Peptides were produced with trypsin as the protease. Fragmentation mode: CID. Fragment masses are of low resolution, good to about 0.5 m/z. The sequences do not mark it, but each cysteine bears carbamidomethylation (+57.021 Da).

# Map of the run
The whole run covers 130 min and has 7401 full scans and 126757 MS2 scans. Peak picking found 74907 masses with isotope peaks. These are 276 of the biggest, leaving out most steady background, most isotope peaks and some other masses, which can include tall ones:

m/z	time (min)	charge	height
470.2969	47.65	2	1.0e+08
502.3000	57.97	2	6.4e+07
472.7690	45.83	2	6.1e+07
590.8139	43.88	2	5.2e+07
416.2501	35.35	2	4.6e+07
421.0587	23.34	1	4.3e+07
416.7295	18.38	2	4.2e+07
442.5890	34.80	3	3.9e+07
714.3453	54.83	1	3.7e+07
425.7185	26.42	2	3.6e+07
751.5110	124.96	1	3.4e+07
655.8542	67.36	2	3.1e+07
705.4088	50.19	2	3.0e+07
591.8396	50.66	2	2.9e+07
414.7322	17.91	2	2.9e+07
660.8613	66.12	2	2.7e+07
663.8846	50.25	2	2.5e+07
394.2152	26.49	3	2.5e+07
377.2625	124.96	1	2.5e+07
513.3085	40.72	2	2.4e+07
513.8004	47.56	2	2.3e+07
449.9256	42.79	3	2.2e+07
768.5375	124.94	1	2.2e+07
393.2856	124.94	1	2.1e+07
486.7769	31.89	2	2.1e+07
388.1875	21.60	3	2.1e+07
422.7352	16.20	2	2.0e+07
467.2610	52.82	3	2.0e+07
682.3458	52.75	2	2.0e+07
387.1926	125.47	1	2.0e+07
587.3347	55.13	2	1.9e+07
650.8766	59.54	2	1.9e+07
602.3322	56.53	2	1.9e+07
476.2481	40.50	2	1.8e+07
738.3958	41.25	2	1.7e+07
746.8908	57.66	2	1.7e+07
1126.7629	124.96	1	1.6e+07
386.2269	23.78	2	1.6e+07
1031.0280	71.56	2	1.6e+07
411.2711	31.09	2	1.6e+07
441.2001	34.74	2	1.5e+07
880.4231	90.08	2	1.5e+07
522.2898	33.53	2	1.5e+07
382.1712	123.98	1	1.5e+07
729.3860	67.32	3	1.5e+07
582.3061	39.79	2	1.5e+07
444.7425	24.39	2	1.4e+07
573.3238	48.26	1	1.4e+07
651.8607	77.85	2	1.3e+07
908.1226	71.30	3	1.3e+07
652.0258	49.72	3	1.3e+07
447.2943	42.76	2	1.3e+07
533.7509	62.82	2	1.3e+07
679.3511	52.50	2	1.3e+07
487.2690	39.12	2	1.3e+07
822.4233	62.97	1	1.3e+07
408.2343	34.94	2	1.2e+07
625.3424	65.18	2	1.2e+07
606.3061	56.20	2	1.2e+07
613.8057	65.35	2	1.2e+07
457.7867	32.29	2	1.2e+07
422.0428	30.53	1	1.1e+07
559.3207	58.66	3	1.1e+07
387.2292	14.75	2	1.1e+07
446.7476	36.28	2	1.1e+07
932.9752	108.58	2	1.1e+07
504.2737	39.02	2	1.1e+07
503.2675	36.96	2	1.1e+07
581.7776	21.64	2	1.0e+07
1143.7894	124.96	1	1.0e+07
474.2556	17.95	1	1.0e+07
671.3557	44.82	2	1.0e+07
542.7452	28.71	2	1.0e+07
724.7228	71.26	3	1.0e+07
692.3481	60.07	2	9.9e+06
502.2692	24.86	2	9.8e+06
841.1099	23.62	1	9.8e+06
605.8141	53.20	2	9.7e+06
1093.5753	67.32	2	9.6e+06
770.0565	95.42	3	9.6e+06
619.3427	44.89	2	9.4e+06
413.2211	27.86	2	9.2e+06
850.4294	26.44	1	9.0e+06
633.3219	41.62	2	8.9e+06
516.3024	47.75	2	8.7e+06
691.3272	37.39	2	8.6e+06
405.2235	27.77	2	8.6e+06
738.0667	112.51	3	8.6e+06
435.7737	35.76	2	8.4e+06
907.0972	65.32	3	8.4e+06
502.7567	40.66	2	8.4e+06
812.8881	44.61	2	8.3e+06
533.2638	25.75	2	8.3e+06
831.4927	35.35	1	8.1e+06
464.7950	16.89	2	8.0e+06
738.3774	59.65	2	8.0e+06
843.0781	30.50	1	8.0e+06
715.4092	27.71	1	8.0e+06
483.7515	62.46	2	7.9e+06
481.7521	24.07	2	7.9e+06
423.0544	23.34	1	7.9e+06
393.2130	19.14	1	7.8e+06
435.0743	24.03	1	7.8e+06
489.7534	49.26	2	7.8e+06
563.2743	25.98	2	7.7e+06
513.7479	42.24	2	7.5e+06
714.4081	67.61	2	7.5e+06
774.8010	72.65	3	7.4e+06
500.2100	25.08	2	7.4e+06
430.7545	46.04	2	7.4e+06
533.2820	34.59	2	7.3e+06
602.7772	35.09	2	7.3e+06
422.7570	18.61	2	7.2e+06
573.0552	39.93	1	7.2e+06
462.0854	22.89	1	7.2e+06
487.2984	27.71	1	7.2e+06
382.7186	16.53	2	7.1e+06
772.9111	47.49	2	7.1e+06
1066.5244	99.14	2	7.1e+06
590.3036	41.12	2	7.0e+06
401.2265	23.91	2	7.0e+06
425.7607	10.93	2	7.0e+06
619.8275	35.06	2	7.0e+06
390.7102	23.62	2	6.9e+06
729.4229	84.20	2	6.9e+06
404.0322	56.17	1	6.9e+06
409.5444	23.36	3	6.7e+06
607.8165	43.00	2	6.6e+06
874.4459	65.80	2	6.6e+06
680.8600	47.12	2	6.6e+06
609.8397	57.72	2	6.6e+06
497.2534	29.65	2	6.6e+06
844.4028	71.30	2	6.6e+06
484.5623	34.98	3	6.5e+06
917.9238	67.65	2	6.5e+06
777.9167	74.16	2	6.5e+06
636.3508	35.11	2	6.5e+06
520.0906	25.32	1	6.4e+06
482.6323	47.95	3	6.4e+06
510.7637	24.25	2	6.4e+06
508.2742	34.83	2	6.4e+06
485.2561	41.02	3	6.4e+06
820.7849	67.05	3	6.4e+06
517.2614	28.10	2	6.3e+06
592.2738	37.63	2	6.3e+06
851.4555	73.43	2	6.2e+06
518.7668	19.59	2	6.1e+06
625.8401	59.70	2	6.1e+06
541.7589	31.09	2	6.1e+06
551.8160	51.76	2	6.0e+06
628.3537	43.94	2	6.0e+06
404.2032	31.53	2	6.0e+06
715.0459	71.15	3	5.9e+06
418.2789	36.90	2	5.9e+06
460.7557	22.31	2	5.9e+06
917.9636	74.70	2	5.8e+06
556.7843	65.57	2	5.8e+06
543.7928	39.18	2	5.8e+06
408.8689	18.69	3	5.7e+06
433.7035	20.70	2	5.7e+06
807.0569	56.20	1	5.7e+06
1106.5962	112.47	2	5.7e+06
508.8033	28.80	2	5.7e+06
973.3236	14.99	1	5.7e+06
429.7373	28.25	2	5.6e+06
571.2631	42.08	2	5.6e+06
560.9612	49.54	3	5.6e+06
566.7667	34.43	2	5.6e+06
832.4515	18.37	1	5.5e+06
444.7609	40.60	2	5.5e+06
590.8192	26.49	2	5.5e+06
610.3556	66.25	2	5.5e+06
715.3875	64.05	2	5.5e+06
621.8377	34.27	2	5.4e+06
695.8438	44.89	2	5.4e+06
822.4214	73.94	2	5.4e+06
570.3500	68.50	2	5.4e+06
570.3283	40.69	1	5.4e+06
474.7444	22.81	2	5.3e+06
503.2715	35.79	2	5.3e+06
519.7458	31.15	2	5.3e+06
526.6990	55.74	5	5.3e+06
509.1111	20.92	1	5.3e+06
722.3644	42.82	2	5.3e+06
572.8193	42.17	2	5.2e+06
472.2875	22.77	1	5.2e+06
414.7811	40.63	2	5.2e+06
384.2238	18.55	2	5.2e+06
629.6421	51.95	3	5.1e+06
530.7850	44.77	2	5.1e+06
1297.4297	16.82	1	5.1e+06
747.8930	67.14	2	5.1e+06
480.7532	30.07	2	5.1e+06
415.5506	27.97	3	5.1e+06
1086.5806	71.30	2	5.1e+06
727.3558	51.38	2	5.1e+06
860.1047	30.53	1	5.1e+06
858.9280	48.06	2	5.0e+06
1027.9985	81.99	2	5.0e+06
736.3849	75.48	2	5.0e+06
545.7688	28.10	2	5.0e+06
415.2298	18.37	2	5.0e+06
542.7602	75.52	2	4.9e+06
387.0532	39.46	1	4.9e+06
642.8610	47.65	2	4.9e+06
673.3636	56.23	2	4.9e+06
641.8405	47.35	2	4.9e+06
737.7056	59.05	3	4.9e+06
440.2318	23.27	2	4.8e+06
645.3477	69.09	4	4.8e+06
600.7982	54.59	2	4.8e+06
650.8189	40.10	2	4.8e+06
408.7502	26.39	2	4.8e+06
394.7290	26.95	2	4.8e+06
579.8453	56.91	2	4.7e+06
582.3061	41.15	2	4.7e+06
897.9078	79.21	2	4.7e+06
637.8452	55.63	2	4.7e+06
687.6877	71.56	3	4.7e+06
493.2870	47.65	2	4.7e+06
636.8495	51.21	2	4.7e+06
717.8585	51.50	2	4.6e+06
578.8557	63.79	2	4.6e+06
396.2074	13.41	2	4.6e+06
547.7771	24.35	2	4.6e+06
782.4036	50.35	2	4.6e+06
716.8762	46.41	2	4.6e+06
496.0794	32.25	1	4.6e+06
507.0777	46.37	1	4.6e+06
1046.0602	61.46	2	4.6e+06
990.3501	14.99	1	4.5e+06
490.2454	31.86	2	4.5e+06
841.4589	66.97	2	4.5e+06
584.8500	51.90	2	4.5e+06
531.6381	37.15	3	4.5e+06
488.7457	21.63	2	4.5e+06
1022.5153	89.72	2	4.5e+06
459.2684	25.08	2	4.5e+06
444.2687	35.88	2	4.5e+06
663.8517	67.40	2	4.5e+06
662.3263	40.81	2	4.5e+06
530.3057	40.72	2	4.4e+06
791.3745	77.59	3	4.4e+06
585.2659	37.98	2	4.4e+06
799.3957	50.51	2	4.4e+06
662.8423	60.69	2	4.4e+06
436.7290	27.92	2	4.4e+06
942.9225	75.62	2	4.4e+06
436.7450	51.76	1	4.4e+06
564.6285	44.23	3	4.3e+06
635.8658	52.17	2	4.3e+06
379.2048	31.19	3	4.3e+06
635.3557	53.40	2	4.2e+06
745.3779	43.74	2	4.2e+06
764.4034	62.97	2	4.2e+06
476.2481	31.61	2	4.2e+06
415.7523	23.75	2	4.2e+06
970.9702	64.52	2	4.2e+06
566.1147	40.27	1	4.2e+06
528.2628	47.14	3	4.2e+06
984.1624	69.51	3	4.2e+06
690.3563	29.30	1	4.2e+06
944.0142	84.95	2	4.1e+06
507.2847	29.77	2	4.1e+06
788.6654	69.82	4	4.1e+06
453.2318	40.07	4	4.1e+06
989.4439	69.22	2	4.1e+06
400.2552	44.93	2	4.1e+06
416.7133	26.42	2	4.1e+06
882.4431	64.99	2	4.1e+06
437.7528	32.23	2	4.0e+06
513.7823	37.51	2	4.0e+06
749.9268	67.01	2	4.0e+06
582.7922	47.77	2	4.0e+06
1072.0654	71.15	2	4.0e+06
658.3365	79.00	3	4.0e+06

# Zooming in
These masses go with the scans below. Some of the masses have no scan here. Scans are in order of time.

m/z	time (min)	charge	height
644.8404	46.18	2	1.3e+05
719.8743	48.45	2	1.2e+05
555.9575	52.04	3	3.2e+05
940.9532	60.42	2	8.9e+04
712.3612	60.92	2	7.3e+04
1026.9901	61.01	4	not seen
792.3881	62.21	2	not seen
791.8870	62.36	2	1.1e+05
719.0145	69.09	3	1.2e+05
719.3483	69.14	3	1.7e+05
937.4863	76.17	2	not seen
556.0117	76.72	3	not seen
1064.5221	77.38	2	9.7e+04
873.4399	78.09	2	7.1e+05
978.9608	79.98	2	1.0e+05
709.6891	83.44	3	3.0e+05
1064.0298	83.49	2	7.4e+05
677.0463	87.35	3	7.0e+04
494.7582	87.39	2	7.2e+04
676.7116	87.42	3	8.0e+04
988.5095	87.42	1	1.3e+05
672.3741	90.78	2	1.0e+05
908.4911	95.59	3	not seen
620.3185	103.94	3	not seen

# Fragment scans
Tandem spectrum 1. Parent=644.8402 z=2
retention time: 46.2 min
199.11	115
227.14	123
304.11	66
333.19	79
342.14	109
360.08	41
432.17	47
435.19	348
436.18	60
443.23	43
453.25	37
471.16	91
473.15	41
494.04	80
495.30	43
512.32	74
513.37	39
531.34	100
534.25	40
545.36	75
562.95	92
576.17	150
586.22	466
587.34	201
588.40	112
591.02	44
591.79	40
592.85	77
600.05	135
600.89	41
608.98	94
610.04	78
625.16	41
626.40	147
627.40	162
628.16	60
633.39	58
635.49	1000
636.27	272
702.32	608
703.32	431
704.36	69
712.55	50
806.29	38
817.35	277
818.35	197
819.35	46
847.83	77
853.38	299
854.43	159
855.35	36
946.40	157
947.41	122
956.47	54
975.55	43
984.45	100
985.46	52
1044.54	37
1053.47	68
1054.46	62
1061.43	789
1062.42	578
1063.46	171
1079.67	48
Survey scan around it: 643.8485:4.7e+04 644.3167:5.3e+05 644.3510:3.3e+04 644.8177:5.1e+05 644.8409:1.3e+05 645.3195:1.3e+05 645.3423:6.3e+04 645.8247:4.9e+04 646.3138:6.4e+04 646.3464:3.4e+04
Peak identities:
333.19  y3
432.17  y4
545.36  y5
703.32  y7
818.35  y8
947.41  y9
1062.42  y10
227.14  b2
342.14  b3
471.16  b4
586.22  b5
956.47  b9
453.25  b4-H2O
625.16  b6-H2O
199.11  a2
443.23  a4
635.49  precursor-H2O^2
587.34  b5 13C
704.36  y7 13C
819.35  y8 13C
1063.46  y10 13C
Ranked matches:
1) LLDEDGTLVSAR [99%]

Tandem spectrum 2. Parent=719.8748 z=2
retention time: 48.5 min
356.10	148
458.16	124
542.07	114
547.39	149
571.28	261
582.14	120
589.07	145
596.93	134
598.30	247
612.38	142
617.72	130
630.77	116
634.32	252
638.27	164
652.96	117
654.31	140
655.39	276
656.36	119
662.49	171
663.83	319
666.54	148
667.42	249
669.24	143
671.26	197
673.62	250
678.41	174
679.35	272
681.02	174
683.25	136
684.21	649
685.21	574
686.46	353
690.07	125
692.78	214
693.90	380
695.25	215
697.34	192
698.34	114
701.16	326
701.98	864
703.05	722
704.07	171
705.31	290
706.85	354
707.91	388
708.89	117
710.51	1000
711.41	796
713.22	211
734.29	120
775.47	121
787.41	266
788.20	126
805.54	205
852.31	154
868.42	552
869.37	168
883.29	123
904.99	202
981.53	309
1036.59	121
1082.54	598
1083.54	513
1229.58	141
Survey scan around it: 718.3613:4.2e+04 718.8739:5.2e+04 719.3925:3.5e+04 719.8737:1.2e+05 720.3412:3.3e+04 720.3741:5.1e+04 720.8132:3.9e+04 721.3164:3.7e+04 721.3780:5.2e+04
Peak identities:
547.39  y5
634.32  y6
705.31  y7
868.42  y8
981.53  y9
598.30  y11^2
458.16  b5
571.28  b6
734.29  b7
787.41  b8-H2O
710.51  precursor-H2O^2
869.37  y8 13C
Ranked matches:
1) GGETLLYASTAVEK [98%]

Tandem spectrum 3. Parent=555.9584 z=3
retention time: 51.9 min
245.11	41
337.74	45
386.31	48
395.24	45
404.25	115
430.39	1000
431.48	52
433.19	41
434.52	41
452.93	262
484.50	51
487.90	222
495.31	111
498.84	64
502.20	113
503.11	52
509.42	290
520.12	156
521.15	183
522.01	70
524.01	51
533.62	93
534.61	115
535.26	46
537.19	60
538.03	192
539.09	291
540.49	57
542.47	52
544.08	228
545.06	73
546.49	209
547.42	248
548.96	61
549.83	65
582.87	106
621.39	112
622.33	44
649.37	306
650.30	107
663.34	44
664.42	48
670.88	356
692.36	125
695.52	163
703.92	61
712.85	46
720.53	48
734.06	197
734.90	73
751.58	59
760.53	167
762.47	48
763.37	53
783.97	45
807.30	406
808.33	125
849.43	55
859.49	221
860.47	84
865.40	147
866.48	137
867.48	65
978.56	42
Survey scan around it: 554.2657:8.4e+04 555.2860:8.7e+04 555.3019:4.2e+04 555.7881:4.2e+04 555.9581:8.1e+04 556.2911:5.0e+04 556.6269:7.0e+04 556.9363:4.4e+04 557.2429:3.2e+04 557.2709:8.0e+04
Peak identities:
649.37  y5
762.47  y6
859.49  y7
430.39  y7^2
487.90  y8^2
433.19  b3
520.12  b4
621.39  b5
692.36  b6
807.30  b7
404.25  b7^2
452.93  b8^2
509.42  b9^2
582.87  b10^2
703.92  b12^2
760.53  b13^2
502.20  y4 or b4-H2O
622.33  b5 13C
650.30  y5 13C
808.33  b7 13C
860.47  y7 13C
Ranked matches:
1) RFESTADPLFNQLK [99%]

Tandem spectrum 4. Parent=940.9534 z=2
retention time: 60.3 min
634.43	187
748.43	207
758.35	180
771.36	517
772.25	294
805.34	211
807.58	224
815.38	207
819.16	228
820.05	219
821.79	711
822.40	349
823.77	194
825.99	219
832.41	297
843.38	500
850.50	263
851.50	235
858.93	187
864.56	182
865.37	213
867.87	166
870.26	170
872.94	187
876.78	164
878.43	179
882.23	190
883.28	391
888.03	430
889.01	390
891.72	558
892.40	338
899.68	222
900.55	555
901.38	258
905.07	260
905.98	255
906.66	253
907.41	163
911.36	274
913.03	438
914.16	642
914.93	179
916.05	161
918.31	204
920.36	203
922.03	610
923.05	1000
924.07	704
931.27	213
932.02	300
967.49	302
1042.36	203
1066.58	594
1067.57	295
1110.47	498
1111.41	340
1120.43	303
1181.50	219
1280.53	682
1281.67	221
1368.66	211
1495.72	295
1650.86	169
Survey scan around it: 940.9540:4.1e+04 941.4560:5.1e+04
Peak identities:
815.38  y7
1110.47  y10
805.34  y16^2
771.36  b9
967.49  b11
1066.58  b12
1280.53  b14
1495.72  b16
748.43  b16^2
850.50  b18^2 or b10-H2O
1181.50  y11 or b13
932.02  precursor-H2O^2
772.25  b9 13C
1067.57  b12 13C
1111.41  y10 13C
1281.67  b14 13C
Ranked matches:
1) AAEAGGDKAPVVDVSQFGY [99%]

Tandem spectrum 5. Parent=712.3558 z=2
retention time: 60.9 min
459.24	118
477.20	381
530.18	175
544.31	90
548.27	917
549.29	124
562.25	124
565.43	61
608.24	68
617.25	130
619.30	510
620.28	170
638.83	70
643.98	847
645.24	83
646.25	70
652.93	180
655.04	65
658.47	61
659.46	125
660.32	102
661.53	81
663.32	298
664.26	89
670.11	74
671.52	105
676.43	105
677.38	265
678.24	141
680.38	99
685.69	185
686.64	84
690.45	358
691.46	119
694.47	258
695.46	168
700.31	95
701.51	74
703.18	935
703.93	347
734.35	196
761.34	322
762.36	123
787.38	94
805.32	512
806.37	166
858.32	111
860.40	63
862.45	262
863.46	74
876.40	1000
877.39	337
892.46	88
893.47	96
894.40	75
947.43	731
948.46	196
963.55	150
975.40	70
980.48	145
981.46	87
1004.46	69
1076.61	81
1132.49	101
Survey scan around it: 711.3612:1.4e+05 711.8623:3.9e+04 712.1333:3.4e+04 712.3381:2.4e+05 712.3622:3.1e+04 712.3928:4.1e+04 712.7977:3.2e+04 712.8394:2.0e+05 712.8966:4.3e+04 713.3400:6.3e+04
Peak identities:
562.25  y5
619.30  y6
690.45  y7
876.40  y8
975.40  y9
548.27  b5
734.35  b6
805.32  b7
862.45  b8
544.31  y5-H2O
530.18  b5-H2O
787.38  b7-H2O
703.18  precursor-H2O^2
549.29  b5 13C
620.28  y6 13C
691.46  y7 13C
806.37  b7 13C
863.46  b8 13C
877.39  y8 13C
Ranked matches:
1) VMAM(+15.99)VWAGSQVTK [45%]
2) VM(+15.99)AMVWAGSQVTK [30%]
3) something unlisted [25%]

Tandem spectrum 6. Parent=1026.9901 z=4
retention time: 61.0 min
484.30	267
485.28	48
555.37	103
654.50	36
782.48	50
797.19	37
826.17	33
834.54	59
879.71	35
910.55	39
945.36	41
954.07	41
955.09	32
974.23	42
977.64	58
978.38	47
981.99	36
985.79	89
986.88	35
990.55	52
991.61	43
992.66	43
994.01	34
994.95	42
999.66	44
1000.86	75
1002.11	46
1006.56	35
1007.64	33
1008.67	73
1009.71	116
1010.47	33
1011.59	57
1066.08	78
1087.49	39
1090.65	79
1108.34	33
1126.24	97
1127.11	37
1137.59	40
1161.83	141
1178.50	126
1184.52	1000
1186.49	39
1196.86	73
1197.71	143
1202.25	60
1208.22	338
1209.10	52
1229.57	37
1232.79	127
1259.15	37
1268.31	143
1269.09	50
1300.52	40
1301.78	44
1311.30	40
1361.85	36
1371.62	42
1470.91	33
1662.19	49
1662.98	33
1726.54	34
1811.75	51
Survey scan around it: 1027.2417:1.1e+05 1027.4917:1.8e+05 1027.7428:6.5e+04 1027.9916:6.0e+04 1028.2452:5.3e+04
Peak identities:
484.30  y4
555.37  y5
654.50  y6
782.48  y7
1011.59  y10
954.07  b17^2
1090.65  b20^2
1126.24  b21^2
1161.83  b22^2
1232.79  b24^2
1268.31  b25^2
1662.19  b33^2
1184.52  b35^3
1208.22  b36^3
1178.50  b35-H2O^3 or b35-NH3^3
485.28  y4 13C
Ranked matches:
1) (+42.01)-ADKEPVVERPVAEEEGEDSAAAAAAGEEEDTGAQVAPIVR [90%]

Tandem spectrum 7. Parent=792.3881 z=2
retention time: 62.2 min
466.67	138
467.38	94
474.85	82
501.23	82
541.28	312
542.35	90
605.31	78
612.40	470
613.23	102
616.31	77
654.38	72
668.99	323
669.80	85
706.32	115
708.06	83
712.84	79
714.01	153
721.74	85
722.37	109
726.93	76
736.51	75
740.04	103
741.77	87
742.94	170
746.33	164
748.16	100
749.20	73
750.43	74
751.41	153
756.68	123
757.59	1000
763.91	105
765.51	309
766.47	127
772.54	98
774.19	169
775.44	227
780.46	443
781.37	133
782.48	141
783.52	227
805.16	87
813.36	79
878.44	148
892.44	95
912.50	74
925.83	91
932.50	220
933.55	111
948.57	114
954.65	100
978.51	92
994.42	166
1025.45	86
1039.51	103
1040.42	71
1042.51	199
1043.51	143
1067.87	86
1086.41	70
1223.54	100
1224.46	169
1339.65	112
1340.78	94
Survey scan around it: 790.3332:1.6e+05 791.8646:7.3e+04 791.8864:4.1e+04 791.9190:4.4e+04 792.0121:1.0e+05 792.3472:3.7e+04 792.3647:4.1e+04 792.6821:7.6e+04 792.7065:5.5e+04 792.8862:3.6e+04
Peak identities:
605.31  y5
765.51  y6
878.44  y7
712.84  y13^2
978.51  b10
766.47  y6 13C
Ranked matches:
1) SAEGGGFVLCPLYGR selected as M+1 [55%]
2) something unlisted [45%]

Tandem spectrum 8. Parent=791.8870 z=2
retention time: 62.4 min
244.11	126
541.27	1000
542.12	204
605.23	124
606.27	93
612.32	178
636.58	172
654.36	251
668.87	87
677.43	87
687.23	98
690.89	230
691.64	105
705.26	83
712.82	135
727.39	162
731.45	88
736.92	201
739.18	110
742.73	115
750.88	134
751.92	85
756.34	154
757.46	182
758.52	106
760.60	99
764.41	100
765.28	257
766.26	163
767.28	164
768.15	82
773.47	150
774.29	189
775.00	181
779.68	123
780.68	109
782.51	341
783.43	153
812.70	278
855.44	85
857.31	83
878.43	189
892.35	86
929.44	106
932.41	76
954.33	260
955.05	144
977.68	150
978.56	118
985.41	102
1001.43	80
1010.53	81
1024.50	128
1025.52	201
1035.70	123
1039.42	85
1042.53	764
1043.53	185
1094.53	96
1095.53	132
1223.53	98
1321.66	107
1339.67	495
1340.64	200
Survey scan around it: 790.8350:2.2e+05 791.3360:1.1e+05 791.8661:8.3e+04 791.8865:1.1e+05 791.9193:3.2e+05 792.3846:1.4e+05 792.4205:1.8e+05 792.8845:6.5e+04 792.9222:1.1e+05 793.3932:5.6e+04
Peak identities:
605.23  y5
765.28  y6
878.43  y7
977.68  y8
712.82  y13^2
705.26  b8
687.23  b8-H2O
782.51  precursor-H2O^2
766.26  y6 13C
Ranked matches:
1) SAEGGGFVLCPLYGR [90%]

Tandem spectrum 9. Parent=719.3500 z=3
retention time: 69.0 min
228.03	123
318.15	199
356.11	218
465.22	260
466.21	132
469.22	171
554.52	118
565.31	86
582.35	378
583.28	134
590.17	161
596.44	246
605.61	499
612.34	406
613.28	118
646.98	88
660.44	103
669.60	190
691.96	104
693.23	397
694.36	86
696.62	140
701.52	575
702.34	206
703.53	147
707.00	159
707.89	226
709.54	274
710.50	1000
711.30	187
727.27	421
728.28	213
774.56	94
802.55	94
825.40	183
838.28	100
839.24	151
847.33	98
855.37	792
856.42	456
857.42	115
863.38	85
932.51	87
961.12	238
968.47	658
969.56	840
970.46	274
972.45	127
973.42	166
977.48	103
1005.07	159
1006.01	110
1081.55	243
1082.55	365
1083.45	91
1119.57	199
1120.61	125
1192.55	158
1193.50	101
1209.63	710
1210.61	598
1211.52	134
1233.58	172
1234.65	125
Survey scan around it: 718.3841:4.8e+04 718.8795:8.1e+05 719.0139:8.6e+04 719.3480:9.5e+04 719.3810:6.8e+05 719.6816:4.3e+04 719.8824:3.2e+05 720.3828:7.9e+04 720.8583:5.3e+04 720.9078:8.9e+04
Peak identities:
932.51  y8
646.98  y11^2
802.55  y14^2
863.38  b7
977.48  b8
612.34  b10^2
727.27  b12^2
847.33  b14^2
969.56  b16^2
1005.07  b17^2
774.56  b13-H2O^2
590.17  y5 or y10^2
Ranked matches:
1) IHDWPTLNMDDNLQMIAK selected as M+1 [99%]

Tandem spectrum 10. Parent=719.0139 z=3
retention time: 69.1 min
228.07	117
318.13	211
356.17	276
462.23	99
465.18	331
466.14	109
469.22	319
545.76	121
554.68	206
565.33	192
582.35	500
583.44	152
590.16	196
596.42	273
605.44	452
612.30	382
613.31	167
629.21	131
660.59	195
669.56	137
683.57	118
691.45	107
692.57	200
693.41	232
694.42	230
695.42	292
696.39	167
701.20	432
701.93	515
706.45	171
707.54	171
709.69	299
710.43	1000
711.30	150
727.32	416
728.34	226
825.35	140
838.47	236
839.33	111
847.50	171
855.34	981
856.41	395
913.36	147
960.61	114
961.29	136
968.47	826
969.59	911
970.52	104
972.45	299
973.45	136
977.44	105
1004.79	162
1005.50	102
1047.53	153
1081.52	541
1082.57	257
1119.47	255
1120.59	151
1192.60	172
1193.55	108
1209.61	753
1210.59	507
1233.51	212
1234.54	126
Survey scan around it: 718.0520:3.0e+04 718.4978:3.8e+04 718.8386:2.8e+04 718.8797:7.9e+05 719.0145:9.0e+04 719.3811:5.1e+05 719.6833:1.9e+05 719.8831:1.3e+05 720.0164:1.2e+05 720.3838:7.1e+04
Peak identities:
462.23  y4
1047.53  y9
977.44  b8
554.68  b9^2
612.30  b10^2
847.50  b14^2
913.36  b15^2
969.59  b16^2
545.76  b9-H2O^2
838.47  b14-H2O^2
590.16  y5 or y10^2
Ranked matches:
1) IHDWPTLNMDDNLQMIAK [99%]

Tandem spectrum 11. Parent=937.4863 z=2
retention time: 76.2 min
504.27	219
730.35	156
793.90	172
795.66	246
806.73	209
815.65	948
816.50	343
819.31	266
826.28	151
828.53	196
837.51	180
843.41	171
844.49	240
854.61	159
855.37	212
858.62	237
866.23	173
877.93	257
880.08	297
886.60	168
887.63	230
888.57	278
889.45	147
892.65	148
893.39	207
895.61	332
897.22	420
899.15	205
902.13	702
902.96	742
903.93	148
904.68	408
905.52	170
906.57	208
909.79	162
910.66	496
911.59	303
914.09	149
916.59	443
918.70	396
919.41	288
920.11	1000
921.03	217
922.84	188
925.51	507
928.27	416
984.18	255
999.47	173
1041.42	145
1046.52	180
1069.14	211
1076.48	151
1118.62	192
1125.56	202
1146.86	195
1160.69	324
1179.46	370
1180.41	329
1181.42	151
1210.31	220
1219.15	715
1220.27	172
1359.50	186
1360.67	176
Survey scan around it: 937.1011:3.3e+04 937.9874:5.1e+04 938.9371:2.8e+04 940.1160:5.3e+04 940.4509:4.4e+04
Peak identities:
504.27  y4
819.31  y7
1046.52  y9
1359.50  y12
928.27  precursor-H2O^2
1360.67  y12 13C
Ranked matches:
1) DATILNQALNSDITDLR selected as M+1 [20%]
2) DATILN(+0.98)QALNSDITDLR [10%]
3) something unlisted [70%]

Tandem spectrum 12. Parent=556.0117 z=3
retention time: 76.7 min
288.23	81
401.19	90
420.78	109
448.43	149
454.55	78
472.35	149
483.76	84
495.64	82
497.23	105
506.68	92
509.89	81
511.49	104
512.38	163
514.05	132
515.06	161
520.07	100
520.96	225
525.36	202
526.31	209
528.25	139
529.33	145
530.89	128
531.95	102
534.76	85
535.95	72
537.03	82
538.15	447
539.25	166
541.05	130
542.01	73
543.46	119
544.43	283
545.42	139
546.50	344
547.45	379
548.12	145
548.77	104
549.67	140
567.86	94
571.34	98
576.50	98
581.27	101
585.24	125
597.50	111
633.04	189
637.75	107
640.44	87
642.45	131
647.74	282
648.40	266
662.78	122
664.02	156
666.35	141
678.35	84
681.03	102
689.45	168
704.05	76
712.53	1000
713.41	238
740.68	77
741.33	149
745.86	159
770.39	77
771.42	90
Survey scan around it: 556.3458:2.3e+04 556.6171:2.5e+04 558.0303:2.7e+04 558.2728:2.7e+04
Peak identities:
288.23  y2
401.19  y3
472.35  y4
571.34  y5
642.45  y6
770.39  y7
448.43  b8^2
512.38  b9^2
548.12  b10^2
597.50  b11^2
633.04  b12^2
689.45  b13^2
Ranked matches:
1) VRLENALVQAVALLR selected as M+1 [99%]

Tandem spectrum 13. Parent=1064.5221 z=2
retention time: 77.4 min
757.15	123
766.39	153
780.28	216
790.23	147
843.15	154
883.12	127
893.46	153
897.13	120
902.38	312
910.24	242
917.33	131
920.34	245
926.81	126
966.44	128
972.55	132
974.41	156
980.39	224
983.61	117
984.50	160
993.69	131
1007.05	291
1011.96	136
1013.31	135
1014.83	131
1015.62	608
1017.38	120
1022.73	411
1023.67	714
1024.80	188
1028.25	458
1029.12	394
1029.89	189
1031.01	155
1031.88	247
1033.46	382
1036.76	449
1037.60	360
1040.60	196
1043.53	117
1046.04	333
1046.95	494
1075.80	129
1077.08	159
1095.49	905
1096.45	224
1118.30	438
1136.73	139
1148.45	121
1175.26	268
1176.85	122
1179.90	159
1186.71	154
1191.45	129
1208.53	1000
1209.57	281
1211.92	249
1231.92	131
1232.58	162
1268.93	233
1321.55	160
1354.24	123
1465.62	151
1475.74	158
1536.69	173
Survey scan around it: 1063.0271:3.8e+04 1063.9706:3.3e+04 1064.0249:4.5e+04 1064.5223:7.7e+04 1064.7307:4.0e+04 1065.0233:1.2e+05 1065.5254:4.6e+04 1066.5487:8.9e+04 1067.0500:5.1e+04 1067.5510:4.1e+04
Peak identities:
780.28  y6
893.46  y7
980.39  y8
1095.49  y9
1208.53  y10
1321.55  y11
1465.62  y13
1536.69  y14
883.12  y16^2
920.34  b9
1033.46  b10
1148.45  b11
1191.45  y10-NH3
902.38  b9-H2O
1096.45  y9 13C
1209.57  y10 13C
Ranked matches:
1) LYSLDAGSIIN(+0.98)SLCFSPNR [99%]

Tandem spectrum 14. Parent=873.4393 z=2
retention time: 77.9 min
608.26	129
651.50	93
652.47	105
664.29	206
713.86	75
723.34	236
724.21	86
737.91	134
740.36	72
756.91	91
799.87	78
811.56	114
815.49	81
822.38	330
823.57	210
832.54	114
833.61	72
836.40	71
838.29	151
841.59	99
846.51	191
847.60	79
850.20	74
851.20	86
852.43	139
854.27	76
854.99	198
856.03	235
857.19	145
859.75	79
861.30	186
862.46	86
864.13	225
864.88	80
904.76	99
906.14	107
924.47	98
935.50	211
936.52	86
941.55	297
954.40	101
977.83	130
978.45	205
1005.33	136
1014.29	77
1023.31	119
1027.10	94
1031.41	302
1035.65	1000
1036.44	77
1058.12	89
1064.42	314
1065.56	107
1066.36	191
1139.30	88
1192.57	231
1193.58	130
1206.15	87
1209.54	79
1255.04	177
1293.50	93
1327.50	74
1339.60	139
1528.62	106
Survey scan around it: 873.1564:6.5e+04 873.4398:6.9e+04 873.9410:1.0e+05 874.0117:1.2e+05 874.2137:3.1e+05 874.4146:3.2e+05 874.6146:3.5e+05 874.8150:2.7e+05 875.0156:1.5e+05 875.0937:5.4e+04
Peak identities:
608.26  y6
723.34  y7
822.38  y8
935.50  y9
1064.42  y10
1192.57  y11
1339.60  y12
799.87  y15^2
924.47  b8
1209.54  b11
1528.62  b14
740.36  y14-H2O^2
664.29  b6-H2O
724.21  y7 13C
823.57  y8 13C
936.52  y9 13C
1065.56  y10 13C
1193.58  y11 13C
Ranked matches:
1) FTSAFQEIVDAYGVAK [99%]

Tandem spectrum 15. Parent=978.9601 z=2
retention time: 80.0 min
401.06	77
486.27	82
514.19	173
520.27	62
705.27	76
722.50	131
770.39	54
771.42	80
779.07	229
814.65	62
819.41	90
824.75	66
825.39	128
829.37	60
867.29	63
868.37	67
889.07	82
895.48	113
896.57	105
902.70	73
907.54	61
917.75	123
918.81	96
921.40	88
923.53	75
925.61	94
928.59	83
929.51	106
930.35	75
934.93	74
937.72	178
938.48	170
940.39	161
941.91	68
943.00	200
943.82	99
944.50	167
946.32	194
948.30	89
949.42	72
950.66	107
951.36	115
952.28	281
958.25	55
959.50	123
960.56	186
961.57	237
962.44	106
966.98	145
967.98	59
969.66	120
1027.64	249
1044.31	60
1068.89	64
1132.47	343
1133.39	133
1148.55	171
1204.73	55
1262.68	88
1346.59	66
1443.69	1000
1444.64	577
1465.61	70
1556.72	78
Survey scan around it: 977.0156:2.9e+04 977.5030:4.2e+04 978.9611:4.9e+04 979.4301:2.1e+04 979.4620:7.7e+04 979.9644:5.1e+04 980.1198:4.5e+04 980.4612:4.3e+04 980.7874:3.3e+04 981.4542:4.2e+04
Peak identities:
705.27  y5
868.37  y6
1132.47  y8
1346.59  y10
1443.69  y11
722.50  y11^2
1556.72  y12
779.07  y12^2
401.06  b4
514.19  b5
825.39  b8
1465.61  b13
951.36  y7-H2O
819.41  y13-H2O^2
486.27  a5
1133.39  y8 13C
1444.64  y11 13C
Ranked matches:
1) ADDVLPDVYTYNVWMR [99%]

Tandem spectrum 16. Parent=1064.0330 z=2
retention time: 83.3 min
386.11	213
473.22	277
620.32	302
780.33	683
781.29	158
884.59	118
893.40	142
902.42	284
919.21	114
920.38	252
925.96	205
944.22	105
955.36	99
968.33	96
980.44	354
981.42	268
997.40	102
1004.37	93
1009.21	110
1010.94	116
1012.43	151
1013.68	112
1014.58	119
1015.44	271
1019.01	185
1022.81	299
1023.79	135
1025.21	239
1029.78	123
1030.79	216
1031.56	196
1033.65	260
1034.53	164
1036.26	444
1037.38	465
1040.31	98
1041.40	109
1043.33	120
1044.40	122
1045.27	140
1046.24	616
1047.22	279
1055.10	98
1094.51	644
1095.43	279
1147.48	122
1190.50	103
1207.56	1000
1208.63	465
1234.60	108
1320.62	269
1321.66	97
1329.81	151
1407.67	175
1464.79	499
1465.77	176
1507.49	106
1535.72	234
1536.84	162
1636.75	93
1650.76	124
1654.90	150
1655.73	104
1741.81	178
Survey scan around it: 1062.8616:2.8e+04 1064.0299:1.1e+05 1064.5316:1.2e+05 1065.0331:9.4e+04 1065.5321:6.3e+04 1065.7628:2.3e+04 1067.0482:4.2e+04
Relative to scan 13, the neutral mass is about 0.98 Da lighter. Shared peaks include that scan's b9, b10, y6, y7 and y8.
Peak identities:
386.11  y3
473.22  y4
620.32  y5
780.33  y6
893.40  y7
980.44  y8
1094.51  y9
1207.56  y10
1320.62  y11
1407.67  y12
1464.79  y13
1535.72  y14
1650.76  y15
925.96  y17^2
920.38  b9
1033.65  b10
1147.48  b11
1234.60  b12
1654.90  b15
1741.81  b16
1190.50  y10-NH3
902.42  b9-H2O
1015.44  b10-H2O
1636.75  b15-H2O
1055.10  precursor-H2O^2
781.29  y6 13C
981.42  y8 13C
1034.53  b10 13C
1095.43  y9 13C
1208.63  y10 13C
1321.66  y11 13C
1465.77  y13 13C
1536.84  y14 13C
1655.73  b15 13C
Ranked matches:
1) LYSLDAGSIINSLCFSPNR [99%]

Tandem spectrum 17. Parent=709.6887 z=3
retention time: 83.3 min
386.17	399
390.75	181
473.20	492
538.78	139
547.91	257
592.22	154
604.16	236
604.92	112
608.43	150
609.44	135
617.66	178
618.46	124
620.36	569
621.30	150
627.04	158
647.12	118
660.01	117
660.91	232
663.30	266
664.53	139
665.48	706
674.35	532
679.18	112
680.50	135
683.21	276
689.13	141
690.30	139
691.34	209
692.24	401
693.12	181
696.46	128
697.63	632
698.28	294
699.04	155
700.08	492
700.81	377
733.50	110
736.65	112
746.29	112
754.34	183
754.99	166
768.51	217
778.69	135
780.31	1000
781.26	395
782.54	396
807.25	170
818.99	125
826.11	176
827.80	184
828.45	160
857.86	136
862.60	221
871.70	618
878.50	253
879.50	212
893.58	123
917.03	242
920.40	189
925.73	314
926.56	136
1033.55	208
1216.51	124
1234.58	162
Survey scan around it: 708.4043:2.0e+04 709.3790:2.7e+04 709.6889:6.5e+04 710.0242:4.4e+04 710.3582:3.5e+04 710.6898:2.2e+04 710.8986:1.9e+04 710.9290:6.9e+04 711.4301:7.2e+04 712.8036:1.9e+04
The same neutral mass as scan 16, at another charge and at about the same time. Recurring here: scan 16's b9, b10, b12, y3, y4, y5, y6 and y17^2.
Peak identities:
386.17  y3
473.20  y4
620.36  y5
780.31  y6
390.75  y6^2
547.91  y9^2
660.91  y11^2
768.51  y14^2
826.11  y15^2
925.73  y17^2
592.22  b5
663.30  b6
920.40  b9
1033.55  b10
1234.58  b12
674.35  b13^2
754.34  b14^2
827.80  b15^2
871.70  b16^2
665.48  b13-H2O^2
818.99  b15-H2O^2
621.30  y5 13C
781.26  y6 13C
Ranked matches:
1) LYSLDAGSIINSLCFSPNR [99%]

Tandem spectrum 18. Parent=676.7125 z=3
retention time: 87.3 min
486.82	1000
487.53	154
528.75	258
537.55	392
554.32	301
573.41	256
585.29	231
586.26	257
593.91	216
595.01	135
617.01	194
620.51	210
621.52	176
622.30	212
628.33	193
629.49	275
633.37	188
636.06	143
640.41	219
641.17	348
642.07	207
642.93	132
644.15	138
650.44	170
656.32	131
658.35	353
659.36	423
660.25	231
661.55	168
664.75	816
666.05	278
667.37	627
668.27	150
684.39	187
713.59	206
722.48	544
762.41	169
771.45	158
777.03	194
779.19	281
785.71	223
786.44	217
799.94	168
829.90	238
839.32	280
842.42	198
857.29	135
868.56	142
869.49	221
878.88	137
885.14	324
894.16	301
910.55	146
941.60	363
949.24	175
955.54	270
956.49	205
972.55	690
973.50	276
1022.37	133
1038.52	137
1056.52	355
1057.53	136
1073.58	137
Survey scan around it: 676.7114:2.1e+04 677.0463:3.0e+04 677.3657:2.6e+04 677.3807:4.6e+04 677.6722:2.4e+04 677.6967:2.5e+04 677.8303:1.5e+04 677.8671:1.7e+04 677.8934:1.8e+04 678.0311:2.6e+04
Peak identities:
633.37  y6
762.41  y7
972.55  y9
486.82  y9^2
1073.58  y10
537.55  y10^2
593.91  y11^2
629.49  y12^2
722.48  y14^2
779.19  y15^2
894.16  y17^2
585.29  b6
684.39  b7
771.45  b8
842.42  b9
955.54  b10
1056.52  b11
885.14  b18^2
941.60  b19^2
956.49  b10 13C
973.50  y9 13C
1057.53  b11 13C
Ranked matches:
1) GALETLVSALTPIETSQGLK [99%]

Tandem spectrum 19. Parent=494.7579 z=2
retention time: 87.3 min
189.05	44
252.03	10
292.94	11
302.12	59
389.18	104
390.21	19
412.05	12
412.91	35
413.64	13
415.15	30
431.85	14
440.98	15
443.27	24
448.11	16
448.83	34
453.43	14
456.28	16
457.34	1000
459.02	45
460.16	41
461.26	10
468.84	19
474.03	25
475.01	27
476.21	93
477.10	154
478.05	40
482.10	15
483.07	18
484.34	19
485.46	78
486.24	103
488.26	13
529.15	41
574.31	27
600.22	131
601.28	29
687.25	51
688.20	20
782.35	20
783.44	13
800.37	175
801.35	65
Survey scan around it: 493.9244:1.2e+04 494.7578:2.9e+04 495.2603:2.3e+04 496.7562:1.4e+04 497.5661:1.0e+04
Peak identities:
189.05  y2
389.18  y4
574.31  y6
415.15  b3
529.15  b4
600.22  b5
800.37  b7
782.35  b7-H2O
390.21  y4 13C
601.28  b5 13C
783.44  b7-H2O 13C
801.35  b7 13C
Ranked matches:
1) DWLNASLLG [99%]

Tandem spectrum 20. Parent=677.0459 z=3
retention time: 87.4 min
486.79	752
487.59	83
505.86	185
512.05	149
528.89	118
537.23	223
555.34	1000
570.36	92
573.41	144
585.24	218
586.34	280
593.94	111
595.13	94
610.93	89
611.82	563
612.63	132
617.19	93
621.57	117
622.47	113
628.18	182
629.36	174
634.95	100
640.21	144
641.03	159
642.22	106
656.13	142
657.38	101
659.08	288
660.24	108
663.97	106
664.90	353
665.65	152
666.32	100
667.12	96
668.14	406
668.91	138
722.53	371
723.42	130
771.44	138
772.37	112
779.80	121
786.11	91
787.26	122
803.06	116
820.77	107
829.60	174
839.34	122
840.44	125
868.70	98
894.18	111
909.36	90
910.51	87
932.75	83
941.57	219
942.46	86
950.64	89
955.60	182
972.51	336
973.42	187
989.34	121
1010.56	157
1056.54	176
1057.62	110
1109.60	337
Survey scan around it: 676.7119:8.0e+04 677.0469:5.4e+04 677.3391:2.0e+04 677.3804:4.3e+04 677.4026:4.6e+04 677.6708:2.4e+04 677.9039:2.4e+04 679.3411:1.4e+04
Peak identities:
972.51  y9
486.79  y9^2
537.23  y10^2
593.94  y11^2
722.53  y14^2
829.60  y16^2
894.18  y17^2
950.64  y18^2
585.24  b6
771.44  b8
955.60  b10
1056.54  b11
666.32  b7-H2O
941.57  b19^2 or y18-H2O^2
973.42  y9 13C
1057.62  b11 13C
Ranked matches:
1) GALETLVSALTPIETSQGLK selected as M+1 [90%]

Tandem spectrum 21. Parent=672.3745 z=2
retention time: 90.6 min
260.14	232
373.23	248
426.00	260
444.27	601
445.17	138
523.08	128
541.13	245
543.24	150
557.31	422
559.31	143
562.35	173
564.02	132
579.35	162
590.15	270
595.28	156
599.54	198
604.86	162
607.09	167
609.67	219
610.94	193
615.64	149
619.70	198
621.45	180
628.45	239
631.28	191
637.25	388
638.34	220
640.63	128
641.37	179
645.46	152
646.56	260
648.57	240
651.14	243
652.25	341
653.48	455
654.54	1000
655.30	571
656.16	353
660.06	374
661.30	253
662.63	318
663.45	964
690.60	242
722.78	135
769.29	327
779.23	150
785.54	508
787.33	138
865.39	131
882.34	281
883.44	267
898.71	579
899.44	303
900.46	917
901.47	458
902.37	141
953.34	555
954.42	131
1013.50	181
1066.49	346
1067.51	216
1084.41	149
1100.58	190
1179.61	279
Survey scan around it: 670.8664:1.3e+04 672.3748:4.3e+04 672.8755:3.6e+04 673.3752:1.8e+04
Peak identities:
260.14  y2
373.23  y3
557.31  y5
785.54  y7
1013.50  y9
1100.58  y10
559.31  b5
787.33  b7
1084.41  b10
541.13  b5-H2O
769.29  b7-H2O
882.34  b8-H2O
1066.49  b10-H2O
1179.61  b11-H2O
444.27  y4 or b4
900.46  y8 or b8
663.45  precursor-H2O^2
Ranked matches:
1) ENSLDDLIALLK [99%]

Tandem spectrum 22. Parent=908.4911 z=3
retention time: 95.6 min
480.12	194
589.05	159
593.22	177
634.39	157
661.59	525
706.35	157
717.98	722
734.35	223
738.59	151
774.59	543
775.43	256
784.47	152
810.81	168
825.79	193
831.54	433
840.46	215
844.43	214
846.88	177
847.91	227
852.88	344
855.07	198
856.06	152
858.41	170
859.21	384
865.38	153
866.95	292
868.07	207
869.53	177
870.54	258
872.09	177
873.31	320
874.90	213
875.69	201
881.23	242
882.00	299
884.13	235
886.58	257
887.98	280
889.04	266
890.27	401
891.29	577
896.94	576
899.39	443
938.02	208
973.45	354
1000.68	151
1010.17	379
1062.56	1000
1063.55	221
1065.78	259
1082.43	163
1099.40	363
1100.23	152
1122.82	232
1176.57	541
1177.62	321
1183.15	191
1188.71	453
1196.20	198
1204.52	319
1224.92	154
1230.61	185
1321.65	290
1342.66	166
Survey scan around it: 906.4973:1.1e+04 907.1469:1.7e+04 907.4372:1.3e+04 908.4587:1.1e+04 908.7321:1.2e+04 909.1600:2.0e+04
Peak identities:
480.12  y4
593.22  y5
706.35  y6
1062.56  y10
1176.57  y11
589.05  y11^2
858.41  y16^2
1321.65  b12
661.59  b12^2
717.98  b13^2
774.59  b14^2
831.54  b15^2
1122.82  b21^2
1204.52  b22^2
1000.68  b19-H2O^2
1063.55  y10 13C
1177.62  y11 13C
Ranked matches:
1) LDEAVEHLTEAILLNPTSAILYAAR [90%]

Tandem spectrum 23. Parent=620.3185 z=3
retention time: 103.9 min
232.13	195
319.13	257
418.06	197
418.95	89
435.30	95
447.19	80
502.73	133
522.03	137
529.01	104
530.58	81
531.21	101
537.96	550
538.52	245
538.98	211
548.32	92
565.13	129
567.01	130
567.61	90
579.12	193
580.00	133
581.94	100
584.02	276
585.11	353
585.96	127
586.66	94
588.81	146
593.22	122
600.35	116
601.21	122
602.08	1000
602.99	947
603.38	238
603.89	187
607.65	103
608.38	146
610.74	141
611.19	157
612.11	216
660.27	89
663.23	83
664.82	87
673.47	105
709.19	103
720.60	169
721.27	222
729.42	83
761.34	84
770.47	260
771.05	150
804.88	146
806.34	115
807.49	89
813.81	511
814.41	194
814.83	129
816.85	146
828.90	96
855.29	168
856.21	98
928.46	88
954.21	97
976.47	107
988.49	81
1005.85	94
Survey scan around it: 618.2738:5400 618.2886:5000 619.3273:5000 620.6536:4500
Peak identities:
232.13  y2
319.13  y3
418.06  y4
531.21  y5
660.27  y6
855.29  b8
813.81  b15^2
447.19  b4-H2O
856.21  b8 13C
Ranked matches:
1) SDVYSFGVVMLELVSGR selected as M+1 [85%]
2) something unlisted [15%]

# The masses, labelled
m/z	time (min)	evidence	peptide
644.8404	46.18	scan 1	LLDEDGTLVSAR
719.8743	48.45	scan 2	GGETLLYASTAVEK
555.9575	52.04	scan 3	RFESTADPLFNQLK
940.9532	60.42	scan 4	AAEAGGDKAPVVDVSQFGY
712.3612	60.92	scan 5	VMAM(+15.99)VWAGSQVTK (only a guess)
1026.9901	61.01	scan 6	(+42.01)-ADKEPVVERPVAEEEGEDSAAAAAAGEEEDTGAQVAPIVR
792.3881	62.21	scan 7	SAEGGGFVLCPLYGR selected as M+1 (uncertain)
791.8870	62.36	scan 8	SAEGGGFVLCPLYGR
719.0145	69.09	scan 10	IHDWPTLNMDDNLQMIAK
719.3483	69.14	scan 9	IHDWPTLNMDDNLQMIAK selected as M+1
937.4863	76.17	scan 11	DATILNQALNSDITDLR selected as M+1 (only a guess)
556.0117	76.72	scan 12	VRLENALVQAVALLR selected as M+1
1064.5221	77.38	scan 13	LYSLDAGSIIN(+0.98)SLCFSPNR
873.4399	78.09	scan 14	FTSAFQEIVDAYGVAK
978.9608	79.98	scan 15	ADDVLPDVYTYNVWMR
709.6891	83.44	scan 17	LYSLDAGSIINSLCFSPNR
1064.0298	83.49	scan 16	LYSLDAGSIINSLCFSPNR
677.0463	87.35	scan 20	GALETLVSALTPIETSQGLK selected as M+1
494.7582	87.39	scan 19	DWLNASLLG
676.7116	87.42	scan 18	GALETLVSALTPIETSQGLK
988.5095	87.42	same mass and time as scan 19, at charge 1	DWLNASLLG
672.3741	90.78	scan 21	ENSLDDLIALLK
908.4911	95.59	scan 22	LDEAVEHLTEAILLNPTSAILYAAR
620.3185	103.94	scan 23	SDVYSFGVVMLELVSGR selected as M+1